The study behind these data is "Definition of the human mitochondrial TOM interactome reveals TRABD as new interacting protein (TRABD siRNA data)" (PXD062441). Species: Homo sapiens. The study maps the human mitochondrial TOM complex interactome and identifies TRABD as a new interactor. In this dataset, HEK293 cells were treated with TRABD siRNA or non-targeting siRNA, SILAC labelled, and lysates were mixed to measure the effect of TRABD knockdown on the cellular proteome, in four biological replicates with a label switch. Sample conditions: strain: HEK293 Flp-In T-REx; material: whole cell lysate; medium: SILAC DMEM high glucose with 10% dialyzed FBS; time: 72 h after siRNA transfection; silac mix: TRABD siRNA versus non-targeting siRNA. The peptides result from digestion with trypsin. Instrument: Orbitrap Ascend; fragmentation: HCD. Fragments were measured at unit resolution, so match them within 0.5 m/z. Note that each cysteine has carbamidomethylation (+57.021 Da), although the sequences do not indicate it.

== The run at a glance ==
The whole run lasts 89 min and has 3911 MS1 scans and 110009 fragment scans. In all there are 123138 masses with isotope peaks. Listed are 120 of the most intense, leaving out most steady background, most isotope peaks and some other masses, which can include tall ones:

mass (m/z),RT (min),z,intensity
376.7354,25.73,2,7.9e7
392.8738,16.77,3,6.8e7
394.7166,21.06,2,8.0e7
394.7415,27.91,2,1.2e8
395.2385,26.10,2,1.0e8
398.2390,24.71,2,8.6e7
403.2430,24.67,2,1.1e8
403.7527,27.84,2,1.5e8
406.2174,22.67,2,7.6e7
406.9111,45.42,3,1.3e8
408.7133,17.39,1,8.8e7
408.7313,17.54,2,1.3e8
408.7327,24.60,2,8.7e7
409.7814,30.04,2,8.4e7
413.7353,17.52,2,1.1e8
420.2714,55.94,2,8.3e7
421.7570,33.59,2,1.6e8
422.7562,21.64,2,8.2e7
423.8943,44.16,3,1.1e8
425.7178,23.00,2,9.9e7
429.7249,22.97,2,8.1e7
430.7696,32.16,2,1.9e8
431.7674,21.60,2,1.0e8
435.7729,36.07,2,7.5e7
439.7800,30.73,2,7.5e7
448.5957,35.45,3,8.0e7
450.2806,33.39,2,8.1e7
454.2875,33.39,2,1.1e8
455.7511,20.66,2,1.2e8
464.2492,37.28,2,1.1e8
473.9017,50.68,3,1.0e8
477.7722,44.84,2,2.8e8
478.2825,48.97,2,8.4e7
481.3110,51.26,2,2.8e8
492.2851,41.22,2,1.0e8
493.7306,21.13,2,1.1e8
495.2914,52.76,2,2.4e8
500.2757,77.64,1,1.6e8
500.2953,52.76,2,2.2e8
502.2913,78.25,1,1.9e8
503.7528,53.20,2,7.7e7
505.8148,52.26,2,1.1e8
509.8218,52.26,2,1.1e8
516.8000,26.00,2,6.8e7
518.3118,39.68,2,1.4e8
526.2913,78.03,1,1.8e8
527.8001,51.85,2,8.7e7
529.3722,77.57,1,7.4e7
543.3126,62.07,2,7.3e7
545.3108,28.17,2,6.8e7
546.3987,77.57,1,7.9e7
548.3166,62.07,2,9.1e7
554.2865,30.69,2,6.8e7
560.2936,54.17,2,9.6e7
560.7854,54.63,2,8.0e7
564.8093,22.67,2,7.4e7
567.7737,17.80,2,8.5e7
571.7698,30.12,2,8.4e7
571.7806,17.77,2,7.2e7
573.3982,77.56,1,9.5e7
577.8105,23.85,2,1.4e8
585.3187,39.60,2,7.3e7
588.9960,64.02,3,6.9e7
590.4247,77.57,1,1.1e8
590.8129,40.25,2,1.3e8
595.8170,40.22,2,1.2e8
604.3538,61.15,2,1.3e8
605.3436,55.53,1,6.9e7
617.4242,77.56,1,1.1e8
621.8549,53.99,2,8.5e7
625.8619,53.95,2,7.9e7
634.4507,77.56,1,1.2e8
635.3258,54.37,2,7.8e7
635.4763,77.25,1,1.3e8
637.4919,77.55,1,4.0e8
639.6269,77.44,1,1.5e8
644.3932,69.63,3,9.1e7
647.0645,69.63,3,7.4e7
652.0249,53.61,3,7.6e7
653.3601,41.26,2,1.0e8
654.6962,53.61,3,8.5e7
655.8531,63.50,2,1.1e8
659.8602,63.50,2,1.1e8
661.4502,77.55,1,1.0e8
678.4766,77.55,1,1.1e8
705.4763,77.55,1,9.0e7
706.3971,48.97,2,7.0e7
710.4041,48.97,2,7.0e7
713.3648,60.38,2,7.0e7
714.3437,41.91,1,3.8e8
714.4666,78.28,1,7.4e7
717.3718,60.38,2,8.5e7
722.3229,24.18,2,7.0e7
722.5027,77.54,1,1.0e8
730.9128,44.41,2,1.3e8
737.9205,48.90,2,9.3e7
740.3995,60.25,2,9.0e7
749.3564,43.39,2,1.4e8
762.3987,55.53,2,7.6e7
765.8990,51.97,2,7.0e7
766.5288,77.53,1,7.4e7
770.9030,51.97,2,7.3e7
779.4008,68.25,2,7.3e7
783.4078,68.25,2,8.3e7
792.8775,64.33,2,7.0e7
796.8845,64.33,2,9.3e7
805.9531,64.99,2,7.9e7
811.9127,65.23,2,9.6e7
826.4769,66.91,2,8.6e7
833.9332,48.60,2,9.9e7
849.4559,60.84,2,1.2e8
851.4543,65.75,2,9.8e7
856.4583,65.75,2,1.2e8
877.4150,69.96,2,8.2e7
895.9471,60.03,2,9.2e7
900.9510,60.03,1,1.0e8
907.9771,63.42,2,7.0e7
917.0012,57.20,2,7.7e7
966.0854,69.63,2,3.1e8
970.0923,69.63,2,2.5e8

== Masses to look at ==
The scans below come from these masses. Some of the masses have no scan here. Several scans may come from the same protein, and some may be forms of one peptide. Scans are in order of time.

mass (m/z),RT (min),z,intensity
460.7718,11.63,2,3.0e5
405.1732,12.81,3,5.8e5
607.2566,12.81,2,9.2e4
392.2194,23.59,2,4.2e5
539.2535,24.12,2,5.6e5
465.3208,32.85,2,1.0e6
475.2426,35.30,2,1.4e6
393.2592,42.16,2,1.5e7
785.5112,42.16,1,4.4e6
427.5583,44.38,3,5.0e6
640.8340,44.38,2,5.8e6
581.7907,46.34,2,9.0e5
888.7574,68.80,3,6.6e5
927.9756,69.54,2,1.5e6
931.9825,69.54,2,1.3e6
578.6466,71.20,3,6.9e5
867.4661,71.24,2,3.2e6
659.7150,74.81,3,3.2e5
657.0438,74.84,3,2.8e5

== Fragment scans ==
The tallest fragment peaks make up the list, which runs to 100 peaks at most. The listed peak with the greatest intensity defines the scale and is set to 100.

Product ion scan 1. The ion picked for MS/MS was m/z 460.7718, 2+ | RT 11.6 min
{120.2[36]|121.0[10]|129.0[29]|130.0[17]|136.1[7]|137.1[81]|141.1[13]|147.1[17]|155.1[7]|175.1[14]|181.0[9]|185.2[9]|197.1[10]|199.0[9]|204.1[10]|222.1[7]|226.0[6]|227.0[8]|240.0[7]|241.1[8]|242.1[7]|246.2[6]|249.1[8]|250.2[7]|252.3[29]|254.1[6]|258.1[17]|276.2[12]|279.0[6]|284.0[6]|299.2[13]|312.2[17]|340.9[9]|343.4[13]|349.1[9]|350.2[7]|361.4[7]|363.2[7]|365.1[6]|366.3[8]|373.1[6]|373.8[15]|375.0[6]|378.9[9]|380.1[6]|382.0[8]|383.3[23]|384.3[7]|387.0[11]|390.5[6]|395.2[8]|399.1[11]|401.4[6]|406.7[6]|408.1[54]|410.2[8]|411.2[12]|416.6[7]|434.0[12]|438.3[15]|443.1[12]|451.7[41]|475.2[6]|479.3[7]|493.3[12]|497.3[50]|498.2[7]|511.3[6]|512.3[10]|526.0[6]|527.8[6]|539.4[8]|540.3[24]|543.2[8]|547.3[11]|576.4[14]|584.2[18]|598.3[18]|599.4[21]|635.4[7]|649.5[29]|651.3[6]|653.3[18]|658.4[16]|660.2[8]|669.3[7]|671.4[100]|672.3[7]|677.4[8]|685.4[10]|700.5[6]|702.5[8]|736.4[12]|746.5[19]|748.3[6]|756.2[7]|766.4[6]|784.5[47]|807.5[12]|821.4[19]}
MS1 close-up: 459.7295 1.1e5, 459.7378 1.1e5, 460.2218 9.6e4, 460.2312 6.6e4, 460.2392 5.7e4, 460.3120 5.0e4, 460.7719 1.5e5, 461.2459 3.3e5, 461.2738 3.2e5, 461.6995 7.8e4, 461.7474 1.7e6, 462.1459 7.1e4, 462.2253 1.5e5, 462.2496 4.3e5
Sequence: K(+8.01)ISSPTGSK(+8.01)
Confidence in the match: high, 99%
Ion assignments:
mz,ion
137.1,y1-H2O
155.1,y1
299.2,y3
451.7,precursor-H2O 2+
479.3,y5-H2O
497.3,y5
498.2,y5 iso1
584.2,y6
671.4,y7
672.3,y7 iso1
784.5,y8

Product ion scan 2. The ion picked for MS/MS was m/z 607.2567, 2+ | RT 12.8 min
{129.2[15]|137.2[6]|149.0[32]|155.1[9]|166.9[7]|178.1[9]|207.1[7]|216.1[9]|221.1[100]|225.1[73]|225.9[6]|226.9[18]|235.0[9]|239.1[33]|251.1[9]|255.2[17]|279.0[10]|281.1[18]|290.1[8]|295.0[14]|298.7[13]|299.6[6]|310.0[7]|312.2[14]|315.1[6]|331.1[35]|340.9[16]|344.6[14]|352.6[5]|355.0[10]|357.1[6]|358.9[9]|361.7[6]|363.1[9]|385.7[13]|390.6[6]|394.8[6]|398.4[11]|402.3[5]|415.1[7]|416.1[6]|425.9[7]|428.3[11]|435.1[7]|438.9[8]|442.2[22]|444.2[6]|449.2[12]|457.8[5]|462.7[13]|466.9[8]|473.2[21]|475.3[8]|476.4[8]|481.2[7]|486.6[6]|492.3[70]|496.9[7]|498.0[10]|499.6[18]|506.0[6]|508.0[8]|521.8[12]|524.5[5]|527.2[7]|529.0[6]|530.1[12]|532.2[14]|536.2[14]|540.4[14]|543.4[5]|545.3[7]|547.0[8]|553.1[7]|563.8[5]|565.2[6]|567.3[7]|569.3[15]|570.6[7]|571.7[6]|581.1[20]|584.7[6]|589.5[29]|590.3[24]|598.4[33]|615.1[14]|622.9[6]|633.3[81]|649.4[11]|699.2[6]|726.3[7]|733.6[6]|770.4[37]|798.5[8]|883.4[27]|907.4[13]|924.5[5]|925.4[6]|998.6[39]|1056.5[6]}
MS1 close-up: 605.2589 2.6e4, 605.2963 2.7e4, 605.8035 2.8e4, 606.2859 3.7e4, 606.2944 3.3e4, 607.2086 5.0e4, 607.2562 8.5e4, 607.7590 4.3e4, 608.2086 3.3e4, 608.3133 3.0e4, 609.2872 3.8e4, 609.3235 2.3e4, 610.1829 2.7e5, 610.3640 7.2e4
Sequence: SQDLHCGACR(+10.01)
Confidence in the match: high, 99%
Ion assignments:
mz,ion
216.1,b2
331.1,b3
385.7,y6 2+
444.2,b4
473.2,y4
598.4,precursor-H2O 2+
633.3,y5
770.4,y6
798.5,b7
883.4,y7
998.6,y8

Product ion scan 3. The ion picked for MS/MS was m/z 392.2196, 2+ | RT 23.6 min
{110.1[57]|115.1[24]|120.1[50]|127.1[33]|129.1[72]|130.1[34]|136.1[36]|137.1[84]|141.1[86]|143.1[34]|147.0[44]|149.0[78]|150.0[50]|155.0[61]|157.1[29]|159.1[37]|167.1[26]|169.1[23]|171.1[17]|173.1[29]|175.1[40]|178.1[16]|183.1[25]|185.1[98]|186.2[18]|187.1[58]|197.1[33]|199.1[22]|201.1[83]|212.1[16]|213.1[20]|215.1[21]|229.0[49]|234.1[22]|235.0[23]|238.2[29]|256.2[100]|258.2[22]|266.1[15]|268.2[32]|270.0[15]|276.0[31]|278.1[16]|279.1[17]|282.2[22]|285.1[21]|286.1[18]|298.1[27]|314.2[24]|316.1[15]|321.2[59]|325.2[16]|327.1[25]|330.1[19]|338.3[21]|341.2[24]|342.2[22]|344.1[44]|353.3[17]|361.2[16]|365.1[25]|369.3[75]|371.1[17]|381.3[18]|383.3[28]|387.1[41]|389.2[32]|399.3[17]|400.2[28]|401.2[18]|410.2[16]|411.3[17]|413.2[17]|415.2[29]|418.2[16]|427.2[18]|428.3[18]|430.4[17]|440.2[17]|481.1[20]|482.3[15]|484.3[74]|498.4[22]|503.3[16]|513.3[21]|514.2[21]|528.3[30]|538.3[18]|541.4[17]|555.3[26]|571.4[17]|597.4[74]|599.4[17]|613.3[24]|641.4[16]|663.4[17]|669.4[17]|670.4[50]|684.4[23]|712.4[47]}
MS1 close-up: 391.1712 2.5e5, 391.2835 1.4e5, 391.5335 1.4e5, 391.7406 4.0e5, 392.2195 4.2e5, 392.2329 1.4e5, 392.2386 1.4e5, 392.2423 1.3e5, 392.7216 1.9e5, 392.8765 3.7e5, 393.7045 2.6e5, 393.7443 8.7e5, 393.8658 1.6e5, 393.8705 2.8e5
Sequence: ADIDLTK(+8.01)
Confidence in the match: high, 98%
Ion assignments:
mz,ion
137.1,y1-H2O
155.0,y1
159.1,a2
169.1,b2-H2O
187.1,b2
238.2,y2-H2O
256.2,y2
282.2,b3-H2O
369.3,y3
383.3,precursor-H2O 2+
415.2,b4
484.3,y4
528.3,b5
597.4,y5
712.4,y6

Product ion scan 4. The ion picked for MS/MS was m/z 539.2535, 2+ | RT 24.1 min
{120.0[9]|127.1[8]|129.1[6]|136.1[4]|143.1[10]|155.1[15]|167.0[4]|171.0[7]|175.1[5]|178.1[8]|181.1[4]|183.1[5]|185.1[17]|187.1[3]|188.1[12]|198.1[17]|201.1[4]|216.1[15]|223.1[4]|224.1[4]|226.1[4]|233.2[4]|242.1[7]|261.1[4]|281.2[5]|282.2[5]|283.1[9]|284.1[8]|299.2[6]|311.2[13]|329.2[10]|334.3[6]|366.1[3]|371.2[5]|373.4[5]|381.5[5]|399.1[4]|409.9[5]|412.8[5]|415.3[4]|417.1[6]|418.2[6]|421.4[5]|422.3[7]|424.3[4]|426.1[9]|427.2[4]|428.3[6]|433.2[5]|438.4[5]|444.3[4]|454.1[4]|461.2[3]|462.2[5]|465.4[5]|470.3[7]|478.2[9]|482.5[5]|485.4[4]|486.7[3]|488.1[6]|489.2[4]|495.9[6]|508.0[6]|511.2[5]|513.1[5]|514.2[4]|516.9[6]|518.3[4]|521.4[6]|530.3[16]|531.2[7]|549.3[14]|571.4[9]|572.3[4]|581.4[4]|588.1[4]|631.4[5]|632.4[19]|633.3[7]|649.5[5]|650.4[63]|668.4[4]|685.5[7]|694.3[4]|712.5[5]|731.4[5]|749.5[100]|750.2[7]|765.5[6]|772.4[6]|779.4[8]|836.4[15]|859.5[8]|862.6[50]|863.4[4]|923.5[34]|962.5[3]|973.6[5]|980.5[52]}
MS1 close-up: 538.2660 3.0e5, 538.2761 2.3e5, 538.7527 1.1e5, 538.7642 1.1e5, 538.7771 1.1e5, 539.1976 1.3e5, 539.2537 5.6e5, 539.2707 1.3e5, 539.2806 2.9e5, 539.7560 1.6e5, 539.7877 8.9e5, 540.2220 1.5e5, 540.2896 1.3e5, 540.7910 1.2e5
Sequence: AAVCFAESGR(+10.01)
Confidence in the match: fairly high, 95%
Ion assignments:
mz,ion
120.0,F immonium
143.1,b2
185.1,y1
311.2,y3-H2O
329.2,y3
530.3,precursor-H2O 2+
549.3,b5
731.4,b7-H2O
749.5,b7
836.4,y7 or b8

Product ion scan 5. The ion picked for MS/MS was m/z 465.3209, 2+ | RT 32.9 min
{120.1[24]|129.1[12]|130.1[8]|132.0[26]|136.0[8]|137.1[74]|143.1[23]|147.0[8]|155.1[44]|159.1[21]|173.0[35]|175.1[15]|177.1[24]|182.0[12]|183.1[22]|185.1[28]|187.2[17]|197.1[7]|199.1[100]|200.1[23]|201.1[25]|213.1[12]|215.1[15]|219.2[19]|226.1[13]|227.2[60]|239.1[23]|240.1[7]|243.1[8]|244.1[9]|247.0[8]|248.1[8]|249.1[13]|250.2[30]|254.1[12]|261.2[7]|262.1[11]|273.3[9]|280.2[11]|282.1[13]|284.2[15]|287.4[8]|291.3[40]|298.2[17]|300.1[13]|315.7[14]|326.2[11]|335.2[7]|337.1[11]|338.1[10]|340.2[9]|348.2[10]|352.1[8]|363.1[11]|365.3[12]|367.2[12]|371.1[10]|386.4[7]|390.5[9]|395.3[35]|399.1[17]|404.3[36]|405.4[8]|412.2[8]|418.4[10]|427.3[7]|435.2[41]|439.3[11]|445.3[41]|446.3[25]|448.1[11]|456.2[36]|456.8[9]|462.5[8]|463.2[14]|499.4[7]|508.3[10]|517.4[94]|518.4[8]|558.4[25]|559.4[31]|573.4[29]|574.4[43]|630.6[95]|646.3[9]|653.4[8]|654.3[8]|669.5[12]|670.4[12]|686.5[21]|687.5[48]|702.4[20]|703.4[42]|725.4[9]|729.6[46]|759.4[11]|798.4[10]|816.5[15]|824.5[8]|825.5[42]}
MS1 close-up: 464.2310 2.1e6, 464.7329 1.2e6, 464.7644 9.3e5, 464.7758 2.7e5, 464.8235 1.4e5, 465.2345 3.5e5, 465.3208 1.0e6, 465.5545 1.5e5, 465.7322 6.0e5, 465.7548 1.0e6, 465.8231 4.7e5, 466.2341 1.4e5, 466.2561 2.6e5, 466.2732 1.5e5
Sequence: EAVLLLK(+8.01)K(+8.01)
Confidence in the match: high, 99%
Ion assignments:
mz,ion
137.1,y1-H2O
155.1,y1
173.0,a2
183.1,b2-H2O
201.1,b2
273.3,y2-H2O
282.1,b3-H2O
291.3,y2
386.4,y3-H2O
395.3,b4-H2O
404.3,y3
405.4,y3 iso1
456.2,precursor-H2O 2+
499.4,y4-H2O
508.3,b5-H2O
517.4,y4
518.4,y4 iso1
630.6,y5
729.6,y6

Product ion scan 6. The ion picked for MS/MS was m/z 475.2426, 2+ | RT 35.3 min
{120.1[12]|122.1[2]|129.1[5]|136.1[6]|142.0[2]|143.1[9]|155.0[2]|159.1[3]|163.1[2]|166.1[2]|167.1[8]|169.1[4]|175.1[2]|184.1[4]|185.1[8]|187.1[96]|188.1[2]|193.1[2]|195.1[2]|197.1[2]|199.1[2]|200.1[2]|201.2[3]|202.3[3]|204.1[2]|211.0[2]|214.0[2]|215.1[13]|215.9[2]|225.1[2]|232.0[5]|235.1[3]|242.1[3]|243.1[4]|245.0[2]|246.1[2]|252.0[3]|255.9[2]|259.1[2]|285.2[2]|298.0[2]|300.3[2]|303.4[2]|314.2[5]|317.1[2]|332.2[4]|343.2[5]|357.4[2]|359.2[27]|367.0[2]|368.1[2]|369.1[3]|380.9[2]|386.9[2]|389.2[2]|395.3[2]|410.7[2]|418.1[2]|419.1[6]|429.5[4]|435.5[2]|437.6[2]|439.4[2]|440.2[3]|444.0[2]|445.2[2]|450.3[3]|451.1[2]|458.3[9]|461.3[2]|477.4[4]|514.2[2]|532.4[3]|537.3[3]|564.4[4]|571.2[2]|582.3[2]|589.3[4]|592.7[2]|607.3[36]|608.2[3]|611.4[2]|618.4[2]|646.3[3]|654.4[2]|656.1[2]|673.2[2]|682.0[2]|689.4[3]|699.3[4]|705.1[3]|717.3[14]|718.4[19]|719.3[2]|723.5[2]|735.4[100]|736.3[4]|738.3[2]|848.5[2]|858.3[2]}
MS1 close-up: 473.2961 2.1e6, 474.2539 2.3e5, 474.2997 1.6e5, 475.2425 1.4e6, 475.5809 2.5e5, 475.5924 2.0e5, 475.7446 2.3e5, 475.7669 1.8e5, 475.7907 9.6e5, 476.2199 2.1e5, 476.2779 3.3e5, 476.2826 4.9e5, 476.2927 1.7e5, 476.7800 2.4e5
Sequence: TIQMGSFR(+10.01)
Confidence in the match: high, 99%
Ion assignments:
mz,ion
120.1,F immonium
167.1,y1-H2O
185.1,y1
187.1,a2
215.1,b2
314.2,y2-H2O
332.2,y2
343.2,b3
359.2,y6-H2O 2+
458.3,y4-H2O
589.3,y5-H2O
607.3,y5
608.2,y5 iso1
717.3,y6-H2O
718.4,y6-NH3
719.3,y6-NH3 iso1
735.4,y6
736.3,y6 iso1

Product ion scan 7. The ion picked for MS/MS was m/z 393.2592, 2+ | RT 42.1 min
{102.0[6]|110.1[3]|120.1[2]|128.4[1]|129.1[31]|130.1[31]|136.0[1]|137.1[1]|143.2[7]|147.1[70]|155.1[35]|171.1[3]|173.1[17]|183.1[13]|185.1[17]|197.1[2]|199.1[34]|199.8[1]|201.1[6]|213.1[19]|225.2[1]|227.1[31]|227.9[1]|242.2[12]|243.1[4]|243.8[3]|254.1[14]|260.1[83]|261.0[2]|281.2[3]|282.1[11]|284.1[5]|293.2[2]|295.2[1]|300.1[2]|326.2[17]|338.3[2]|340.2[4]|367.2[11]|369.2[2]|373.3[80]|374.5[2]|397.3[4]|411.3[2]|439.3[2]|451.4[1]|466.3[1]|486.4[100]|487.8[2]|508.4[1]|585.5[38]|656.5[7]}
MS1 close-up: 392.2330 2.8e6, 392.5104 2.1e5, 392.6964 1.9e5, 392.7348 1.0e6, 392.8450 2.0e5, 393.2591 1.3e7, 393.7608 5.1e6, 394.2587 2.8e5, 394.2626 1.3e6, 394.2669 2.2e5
Compared with scan 5, the neutral mass is about 144.12 Da lighter. Shared peaks include that scan's b2. Shifted by that mass: scan 5's y2 to 147.1 (y1 here), y3 to 260.1 (y2 here), y4 to 373.3 (y3 here), y5 to 486.4 (y4 here), y6 to 585.5 (y5 here).
Sequence: EAVLLLK
Confidence in the match: high, 99%
Ion assignments:
mz,ion
129.1,y1-H2O
147.1,y1
173.1,a2
183.1,b2-H2O
201.1,b2
242.2,y2-H2O
243.8,y4 2+
260.1,y2
282.1,b3-H2O
300.1,b3
373.3,y3
374.5,y3 iso1
486.4,y4
585.5,y5
656.5,y6

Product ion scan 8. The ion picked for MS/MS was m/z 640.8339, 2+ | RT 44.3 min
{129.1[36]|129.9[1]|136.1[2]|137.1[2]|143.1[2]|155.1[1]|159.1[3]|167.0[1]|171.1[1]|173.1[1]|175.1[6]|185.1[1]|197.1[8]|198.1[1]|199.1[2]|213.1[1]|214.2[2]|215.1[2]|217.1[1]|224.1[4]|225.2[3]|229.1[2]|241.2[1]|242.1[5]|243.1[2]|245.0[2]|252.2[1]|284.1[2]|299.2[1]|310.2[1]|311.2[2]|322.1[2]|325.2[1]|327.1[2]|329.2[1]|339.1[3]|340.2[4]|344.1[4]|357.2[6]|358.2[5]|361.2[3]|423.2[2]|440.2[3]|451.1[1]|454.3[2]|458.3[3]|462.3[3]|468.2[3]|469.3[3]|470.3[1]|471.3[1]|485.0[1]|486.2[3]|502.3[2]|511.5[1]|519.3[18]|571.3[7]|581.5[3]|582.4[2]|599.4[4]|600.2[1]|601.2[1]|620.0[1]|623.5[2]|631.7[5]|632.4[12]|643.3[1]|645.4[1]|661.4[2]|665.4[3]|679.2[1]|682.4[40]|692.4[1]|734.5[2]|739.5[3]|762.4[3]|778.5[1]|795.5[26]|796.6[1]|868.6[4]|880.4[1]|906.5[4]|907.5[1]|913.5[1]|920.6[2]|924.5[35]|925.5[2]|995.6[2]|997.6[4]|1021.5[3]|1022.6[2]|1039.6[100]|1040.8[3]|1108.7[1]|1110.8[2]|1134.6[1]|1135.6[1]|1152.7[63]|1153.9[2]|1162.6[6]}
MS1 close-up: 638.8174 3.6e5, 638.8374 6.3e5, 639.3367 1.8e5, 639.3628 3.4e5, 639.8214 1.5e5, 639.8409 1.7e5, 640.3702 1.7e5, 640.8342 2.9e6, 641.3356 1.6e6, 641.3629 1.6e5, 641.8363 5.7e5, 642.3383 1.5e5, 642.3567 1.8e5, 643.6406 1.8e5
Sequence: KLDELYGTWR
Confidence in the match: high, 99%
Ion assignments:
mz,ion
136.1,Y immonium
159.1,W immonium
175.1,y1
242.1,b2
340.2,b3-NH3
344.1,y2-NH3
357.2,b3
361.2,y2
458.3,a4
462.3,y3
468.2,b4-H2O
486.2,b4
502.3,y4-NH3
519.3,y4
599.4,b5
665.4,y5-NH3
682.4,y5
762.4,b6
795.5,y6
796.6,y6 iso1
906.5,y7-H2O
924.5,y7
925.5,y7 iso1
1021.5,y8-H2O
1039.6,y8
1152.7,y9

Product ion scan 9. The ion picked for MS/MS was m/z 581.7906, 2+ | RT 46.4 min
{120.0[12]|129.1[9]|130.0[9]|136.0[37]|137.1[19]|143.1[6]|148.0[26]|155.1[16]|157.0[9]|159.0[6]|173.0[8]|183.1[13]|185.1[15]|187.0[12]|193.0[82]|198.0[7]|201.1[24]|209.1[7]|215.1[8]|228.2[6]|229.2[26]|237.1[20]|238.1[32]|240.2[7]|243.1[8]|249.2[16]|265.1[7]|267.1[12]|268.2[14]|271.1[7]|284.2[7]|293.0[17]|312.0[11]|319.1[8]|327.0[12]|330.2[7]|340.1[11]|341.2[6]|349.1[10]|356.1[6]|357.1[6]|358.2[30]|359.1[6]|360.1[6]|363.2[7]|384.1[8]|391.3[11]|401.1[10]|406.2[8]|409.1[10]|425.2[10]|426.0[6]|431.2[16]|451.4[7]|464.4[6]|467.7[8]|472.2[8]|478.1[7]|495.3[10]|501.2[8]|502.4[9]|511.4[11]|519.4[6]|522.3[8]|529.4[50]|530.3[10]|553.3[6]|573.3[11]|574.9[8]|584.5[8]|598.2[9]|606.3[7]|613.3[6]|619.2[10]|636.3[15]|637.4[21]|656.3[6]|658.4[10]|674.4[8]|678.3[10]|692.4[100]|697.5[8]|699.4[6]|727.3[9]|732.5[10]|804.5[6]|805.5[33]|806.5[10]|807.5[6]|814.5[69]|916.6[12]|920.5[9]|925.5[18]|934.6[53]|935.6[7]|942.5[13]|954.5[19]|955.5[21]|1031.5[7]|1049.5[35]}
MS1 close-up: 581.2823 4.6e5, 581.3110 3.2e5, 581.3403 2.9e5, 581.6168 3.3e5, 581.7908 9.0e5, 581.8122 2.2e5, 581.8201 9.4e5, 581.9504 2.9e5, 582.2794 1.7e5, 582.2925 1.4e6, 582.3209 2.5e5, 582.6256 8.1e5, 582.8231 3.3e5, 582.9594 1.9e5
Sequence: LDELYGTWR(+10.01)
Confidence in the match: high, 99%
Ion assignments:
mz,ion
136.0,Y immonium
159.0,W immonium
185.1,y1
201.1,a2
229.2,b2
330.2,a3
340.1,b3-H2O
358.2,b3
359.1,b3 iso1
472.2,y3
529.4,y4
530.3,y4 iso1
606.3,a5
692.4,y5
805.5,y6
806.5,y6 iso1
934.6,y7
935.6,y7 iso1
1031.5,y8-H2O
1049.5,y8

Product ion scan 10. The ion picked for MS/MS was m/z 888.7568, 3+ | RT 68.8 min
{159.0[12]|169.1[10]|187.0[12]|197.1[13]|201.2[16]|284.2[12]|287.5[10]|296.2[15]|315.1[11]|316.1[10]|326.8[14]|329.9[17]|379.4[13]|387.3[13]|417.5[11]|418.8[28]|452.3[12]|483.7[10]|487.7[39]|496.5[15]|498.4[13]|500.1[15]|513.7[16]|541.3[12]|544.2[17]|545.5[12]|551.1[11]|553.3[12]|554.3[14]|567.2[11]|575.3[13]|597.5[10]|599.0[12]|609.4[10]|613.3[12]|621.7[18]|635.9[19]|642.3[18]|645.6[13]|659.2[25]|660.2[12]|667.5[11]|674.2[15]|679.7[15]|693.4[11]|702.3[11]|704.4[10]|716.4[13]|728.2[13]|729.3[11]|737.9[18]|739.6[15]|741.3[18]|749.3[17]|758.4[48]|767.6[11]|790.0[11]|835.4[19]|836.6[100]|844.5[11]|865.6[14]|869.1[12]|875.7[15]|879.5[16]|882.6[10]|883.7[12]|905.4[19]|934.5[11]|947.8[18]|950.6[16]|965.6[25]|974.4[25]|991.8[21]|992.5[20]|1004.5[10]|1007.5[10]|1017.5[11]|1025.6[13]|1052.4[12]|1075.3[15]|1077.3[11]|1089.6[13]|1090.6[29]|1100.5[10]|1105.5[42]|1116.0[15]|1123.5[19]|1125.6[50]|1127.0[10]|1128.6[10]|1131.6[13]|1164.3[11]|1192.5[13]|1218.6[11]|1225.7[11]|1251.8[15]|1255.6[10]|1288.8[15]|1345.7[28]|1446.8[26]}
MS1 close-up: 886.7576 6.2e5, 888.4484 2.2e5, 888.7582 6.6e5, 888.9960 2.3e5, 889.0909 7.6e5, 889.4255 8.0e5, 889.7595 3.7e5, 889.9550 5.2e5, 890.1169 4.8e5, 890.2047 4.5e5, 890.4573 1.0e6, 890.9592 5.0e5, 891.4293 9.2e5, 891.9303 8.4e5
Sequence: HGGEDYVFSLLTGYCEPPTGVSLR(+10.01)
Confidence in the match: high, 99%
Ion assignments:
mz,ion
418.8,y8 2+
487.7,b9-H2O 2+
541.3,y5
553.3,b10 2+
642.3,y6 or b6-NH3
739.6,y7
758.4,b7
836.6,y8
905.4,b8
965.6,y9
992.5,b9
1105.5,b10
1125.6,y10
1218.6,b11
1288.8,y11
1345.7,y12
1446.8,y13

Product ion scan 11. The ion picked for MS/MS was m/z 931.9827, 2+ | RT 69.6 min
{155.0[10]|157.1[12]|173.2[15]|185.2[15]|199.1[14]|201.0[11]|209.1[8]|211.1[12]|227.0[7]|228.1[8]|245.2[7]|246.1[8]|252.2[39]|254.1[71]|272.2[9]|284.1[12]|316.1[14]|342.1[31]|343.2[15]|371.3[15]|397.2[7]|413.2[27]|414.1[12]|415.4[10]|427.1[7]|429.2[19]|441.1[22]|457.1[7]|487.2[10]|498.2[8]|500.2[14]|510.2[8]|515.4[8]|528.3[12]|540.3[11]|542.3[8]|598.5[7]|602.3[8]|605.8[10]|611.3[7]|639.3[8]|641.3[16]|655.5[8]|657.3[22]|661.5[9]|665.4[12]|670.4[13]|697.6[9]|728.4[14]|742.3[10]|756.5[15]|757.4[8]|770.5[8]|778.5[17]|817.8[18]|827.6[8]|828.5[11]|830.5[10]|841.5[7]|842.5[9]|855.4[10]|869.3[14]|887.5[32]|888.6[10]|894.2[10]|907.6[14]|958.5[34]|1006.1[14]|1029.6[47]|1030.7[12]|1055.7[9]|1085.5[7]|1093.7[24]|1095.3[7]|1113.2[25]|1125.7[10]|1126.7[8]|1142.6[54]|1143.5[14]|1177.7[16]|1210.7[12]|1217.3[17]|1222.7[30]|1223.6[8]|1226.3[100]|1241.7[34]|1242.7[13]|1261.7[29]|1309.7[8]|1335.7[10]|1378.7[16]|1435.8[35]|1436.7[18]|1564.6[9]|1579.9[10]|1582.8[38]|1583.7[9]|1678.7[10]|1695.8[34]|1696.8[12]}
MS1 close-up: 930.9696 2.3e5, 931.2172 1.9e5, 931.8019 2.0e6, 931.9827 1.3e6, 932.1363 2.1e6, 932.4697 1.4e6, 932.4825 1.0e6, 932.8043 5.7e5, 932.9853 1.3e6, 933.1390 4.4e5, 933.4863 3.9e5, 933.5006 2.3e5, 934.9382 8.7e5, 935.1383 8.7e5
Sequence: ALVDELEWEIAQVDPK(+8.01)
Confidence in the match: fairly high, 90%
Ion assignments:
mz,ion
155.0,y1
157.1,a2
185.2,b2
252.2,y2
284.1,b3
371.3,a4
528.3,b5
641.3,b6
665.4,y6
770.5,b7
778.5,y7
887.5,y15-H2O 2+
907.6,y8
1085.5,b9
1093.7,y9
1222.7,y10
1223.6,y10 iso1
1241.7,a11
1335.7,y11
1579.9,y13

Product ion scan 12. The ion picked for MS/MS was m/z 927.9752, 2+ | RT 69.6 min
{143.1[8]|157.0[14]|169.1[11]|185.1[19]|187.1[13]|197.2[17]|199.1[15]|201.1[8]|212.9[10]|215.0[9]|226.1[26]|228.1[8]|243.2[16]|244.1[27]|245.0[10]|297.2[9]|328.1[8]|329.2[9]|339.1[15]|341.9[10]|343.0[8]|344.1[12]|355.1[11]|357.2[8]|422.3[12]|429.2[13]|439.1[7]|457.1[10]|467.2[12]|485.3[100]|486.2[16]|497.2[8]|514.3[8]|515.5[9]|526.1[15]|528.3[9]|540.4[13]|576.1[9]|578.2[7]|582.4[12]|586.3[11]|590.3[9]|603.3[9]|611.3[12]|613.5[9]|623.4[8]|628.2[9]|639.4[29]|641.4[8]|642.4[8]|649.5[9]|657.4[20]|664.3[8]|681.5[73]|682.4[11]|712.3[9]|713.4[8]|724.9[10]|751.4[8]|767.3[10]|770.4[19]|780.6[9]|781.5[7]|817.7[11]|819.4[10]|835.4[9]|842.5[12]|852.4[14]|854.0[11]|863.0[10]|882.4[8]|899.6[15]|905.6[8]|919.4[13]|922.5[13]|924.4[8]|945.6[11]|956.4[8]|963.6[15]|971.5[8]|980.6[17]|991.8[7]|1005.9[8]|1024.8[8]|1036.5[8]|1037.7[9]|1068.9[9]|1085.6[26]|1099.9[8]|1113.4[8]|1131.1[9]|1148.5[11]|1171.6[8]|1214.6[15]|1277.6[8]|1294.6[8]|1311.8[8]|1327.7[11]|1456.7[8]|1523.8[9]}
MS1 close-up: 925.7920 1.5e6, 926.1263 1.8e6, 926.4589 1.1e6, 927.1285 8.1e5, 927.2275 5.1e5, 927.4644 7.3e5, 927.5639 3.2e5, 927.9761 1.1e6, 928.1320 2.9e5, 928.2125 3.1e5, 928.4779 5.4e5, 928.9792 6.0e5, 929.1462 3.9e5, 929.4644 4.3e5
Relative to scan 11, this peptide measures about 8.02 Da lighter. The peaks in common include scan 11's b2, b5 and b6. Shifted by that mass: that scan's y2 to 244.1, y6 to 657.4, y8 to 899.6, y10 to 1214.6, y11 to 1327.7.
Sequence: ALVDELEWEIAQVDPK
Confidence in the match: high, 99%
Ion assignments:
mz,ion
157.0,a2
185.1,b2
226.1,y2-H2O
244.1,y2
528.3,b5
586.3,y5
613.5,a6
623.4,b6-H2O
639.4,y6-H2O
641.4,b6
657.4,y6
664.3,y11 2+
770.4,b7 or y7
899.6,y8
1085.6,y9 or b9
1214.6,y10
1327.7,y11
1456.7,y12

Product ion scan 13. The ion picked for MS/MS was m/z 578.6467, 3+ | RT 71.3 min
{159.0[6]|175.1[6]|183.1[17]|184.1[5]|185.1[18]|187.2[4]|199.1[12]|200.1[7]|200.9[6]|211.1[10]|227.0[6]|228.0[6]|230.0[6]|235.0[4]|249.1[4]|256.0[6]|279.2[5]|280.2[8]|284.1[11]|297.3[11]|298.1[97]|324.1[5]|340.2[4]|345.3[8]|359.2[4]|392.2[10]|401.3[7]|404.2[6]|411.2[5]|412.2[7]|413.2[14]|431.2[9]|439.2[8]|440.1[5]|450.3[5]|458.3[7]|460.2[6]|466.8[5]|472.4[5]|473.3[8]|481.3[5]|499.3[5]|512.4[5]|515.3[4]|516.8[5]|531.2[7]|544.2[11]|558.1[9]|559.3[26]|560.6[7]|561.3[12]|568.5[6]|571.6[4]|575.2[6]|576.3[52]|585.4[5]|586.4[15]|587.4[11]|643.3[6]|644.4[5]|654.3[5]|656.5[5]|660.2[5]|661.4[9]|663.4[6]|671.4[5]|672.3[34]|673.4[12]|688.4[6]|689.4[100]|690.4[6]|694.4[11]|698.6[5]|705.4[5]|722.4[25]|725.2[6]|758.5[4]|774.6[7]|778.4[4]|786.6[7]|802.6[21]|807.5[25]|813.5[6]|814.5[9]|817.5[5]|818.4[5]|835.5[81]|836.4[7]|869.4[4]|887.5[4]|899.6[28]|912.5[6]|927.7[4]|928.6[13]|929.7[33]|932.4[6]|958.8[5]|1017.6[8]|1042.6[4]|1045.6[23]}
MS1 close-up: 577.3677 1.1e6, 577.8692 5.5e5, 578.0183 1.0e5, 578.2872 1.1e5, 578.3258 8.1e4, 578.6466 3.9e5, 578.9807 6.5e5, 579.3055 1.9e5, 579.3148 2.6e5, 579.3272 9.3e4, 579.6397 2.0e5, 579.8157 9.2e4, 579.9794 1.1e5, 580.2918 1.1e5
Sequence: IPWFQYPIIYDIR(+10.01)
Confidence in the match: high, 99%
Ion assignments:
mz,ion
159.0,W immonium
183.1,a2
185.1,y1
211.1,b2
298.1,y2
413.2,y3
544.2,b4
559.3,y4-NH3
576.3,y4
661.4,b10 2+
672.3,b5
673.4,b5 iso1
689.4,y5
690.4,y5 iso1
835.5,b6
836.4,b6 iso1
899.6,y7
932.4,b7
1045.6,b8

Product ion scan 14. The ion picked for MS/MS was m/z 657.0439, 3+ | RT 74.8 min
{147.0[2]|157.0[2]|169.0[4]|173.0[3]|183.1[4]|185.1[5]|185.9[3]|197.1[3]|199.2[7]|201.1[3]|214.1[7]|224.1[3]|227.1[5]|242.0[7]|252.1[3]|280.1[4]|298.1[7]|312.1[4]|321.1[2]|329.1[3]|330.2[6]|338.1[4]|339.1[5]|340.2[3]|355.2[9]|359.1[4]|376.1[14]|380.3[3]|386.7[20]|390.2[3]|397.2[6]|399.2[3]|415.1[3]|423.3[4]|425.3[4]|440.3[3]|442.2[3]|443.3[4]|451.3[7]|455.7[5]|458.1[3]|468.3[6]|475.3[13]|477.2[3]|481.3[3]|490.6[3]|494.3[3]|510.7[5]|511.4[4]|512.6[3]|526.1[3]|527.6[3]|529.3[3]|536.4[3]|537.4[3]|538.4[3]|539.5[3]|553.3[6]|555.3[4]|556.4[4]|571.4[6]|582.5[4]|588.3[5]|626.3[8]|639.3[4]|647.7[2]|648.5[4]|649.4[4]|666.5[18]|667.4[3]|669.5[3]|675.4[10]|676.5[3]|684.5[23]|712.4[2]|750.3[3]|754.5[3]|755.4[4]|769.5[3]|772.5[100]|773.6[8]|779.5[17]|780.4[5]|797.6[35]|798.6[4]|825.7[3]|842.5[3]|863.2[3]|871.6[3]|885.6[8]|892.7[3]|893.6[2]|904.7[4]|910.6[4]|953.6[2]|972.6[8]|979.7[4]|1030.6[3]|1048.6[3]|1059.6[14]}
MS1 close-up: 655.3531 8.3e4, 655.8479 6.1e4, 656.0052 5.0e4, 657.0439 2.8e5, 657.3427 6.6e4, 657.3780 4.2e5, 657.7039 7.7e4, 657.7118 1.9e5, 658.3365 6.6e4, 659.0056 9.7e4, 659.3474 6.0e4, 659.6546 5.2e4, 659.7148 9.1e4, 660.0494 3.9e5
Sequence: QIIISEIISSLPSIVNDK
Confidence in the match: high, 99%
Ion assignments:
mz,ion
355.2,b3
376.1,y3
386.7,y7 2+
468.3,b4
475.3,y4
537.4,b5-H2O
555.3,b5
588.3,y5
666.5,b6-H2O
675.4,y6
676.5,y6 iso1
684.5,b6
754.5,y7-H2O
772.5,y7
773.6,y7 iso1
779.5,b7-H2O
780.4,b7-H2O iso1
797.6,b15 2+
885.6,y8
910.6,b8
972.6,y9
1059.6,y10

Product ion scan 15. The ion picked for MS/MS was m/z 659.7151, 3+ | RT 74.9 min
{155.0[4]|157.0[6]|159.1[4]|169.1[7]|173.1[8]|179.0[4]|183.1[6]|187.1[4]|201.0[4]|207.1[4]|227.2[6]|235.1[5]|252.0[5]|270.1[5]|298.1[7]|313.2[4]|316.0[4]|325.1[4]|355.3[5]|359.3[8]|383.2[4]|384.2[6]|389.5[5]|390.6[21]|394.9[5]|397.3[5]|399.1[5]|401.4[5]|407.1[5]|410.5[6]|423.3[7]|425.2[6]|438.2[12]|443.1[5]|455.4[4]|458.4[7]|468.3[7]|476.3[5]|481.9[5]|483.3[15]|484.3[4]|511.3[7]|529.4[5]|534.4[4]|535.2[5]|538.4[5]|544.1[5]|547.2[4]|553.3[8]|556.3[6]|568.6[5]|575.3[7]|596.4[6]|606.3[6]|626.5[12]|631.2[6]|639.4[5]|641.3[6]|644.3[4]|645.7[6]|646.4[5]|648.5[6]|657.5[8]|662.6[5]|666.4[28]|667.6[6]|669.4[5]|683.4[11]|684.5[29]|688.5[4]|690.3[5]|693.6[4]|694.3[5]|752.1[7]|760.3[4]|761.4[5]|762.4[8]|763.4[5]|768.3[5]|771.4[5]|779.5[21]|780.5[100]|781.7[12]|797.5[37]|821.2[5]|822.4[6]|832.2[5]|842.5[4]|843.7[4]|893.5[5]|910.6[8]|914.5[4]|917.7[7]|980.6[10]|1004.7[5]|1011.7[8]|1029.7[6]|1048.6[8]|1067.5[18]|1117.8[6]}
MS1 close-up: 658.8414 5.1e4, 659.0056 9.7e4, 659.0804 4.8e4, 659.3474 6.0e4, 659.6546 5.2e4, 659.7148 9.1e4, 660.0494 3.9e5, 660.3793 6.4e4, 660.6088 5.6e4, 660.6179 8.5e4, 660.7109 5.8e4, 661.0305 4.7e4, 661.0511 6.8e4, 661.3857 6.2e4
Compared with scan 14, the neutral mass is about 8.01 Da heavier. Shared peaks include that scan's b3, b4, b6 and b8. Moved by the same mass: scan 14's y3 to 384.2, y4 to 483.3, y5 to 596.4, y6 to 683.4, y7 to 780.5.
Sequence: QIIISEIISSLPSIVNDK(+8.01)
Confidence in the match: high, 99%
Ion assignments:
mz,ion
270.1,y2
355.3,b3
384.2,y3
468.3,b4
483.3,y4
484.3,y4 iso1
596.4,y5
666.4,b6-H2O or y6-NH3
683.4,y6
684.5,b6
779.5,b7-H2O
780.5,y7
781.7,y7 iso1
797.5,b7 or b15 2+
910.6,b8
980.6,y9

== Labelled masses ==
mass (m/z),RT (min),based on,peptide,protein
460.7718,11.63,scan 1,K(+8.01)ISSPTGSK(+8.01),PHB2
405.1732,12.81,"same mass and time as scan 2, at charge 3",SQDLHCGACR(+10.01),CNPY2
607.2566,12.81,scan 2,SQDLHCGACR(+10.01),CNPY2
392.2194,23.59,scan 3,ADIDLTK(+8.01),RPS18 (or a close relative)
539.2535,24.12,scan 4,AAVCFAESGR(+10.01),ZNF518B
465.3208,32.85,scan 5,EAVLLLK(+8.01)K(+8.01),RPL4
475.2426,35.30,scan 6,TIQMGSFR(+10.01),CNPY2
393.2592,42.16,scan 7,EAVLLLK,RPL4
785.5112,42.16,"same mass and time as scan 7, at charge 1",EAVLLLK,RPL4
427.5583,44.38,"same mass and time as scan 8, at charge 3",KLDELYGTWR,RPL4
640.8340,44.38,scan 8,KLDELYGTWR,RPL4
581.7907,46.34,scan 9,LDELYGTWR(+10.01),RPL4
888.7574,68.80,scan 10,HGGEDYVFSLLTGYCEPPTGVSLR(+10.01),CYC1
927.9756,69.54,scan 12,ALVDELEWEIAQVDPK,CNPY2
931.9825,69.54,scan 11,ALVDELEWEIAQVDPK(+8.01),CNPY2
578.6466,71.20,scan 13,IPWFQYPIIYDIR(+10.01),PHB2
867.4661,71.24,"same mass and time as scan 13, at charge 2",IPWFQYPIIYDIR(+10.01),PHB2
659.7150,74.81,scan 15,QIIISEIISSLPSIVNDK(+8.01),PUM3
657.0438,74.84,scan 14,QIIISEIISSLPSIVNDK,PUM3

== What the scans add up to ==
- Scans 1 and 13: 2 peptides of Prohibitin-2 (PHB2, Q99623). These scans cover residues 72-84 and 89-97 of its 299 residues.
- Scans 2, 6, 11 and 12: 3 peptides of Protein canopy homolog 2 (CNPY2, Q9Y2B0). These scans cover residues 23-48 and 50-57 of its 182 residues.
- Scans 5, 7, 8 and 9: 4 peptides of Large ribosomal subunit protein uL4 (RPL4, P36578). These scans cover residues 166-173 and 259-268 of its 427 residues.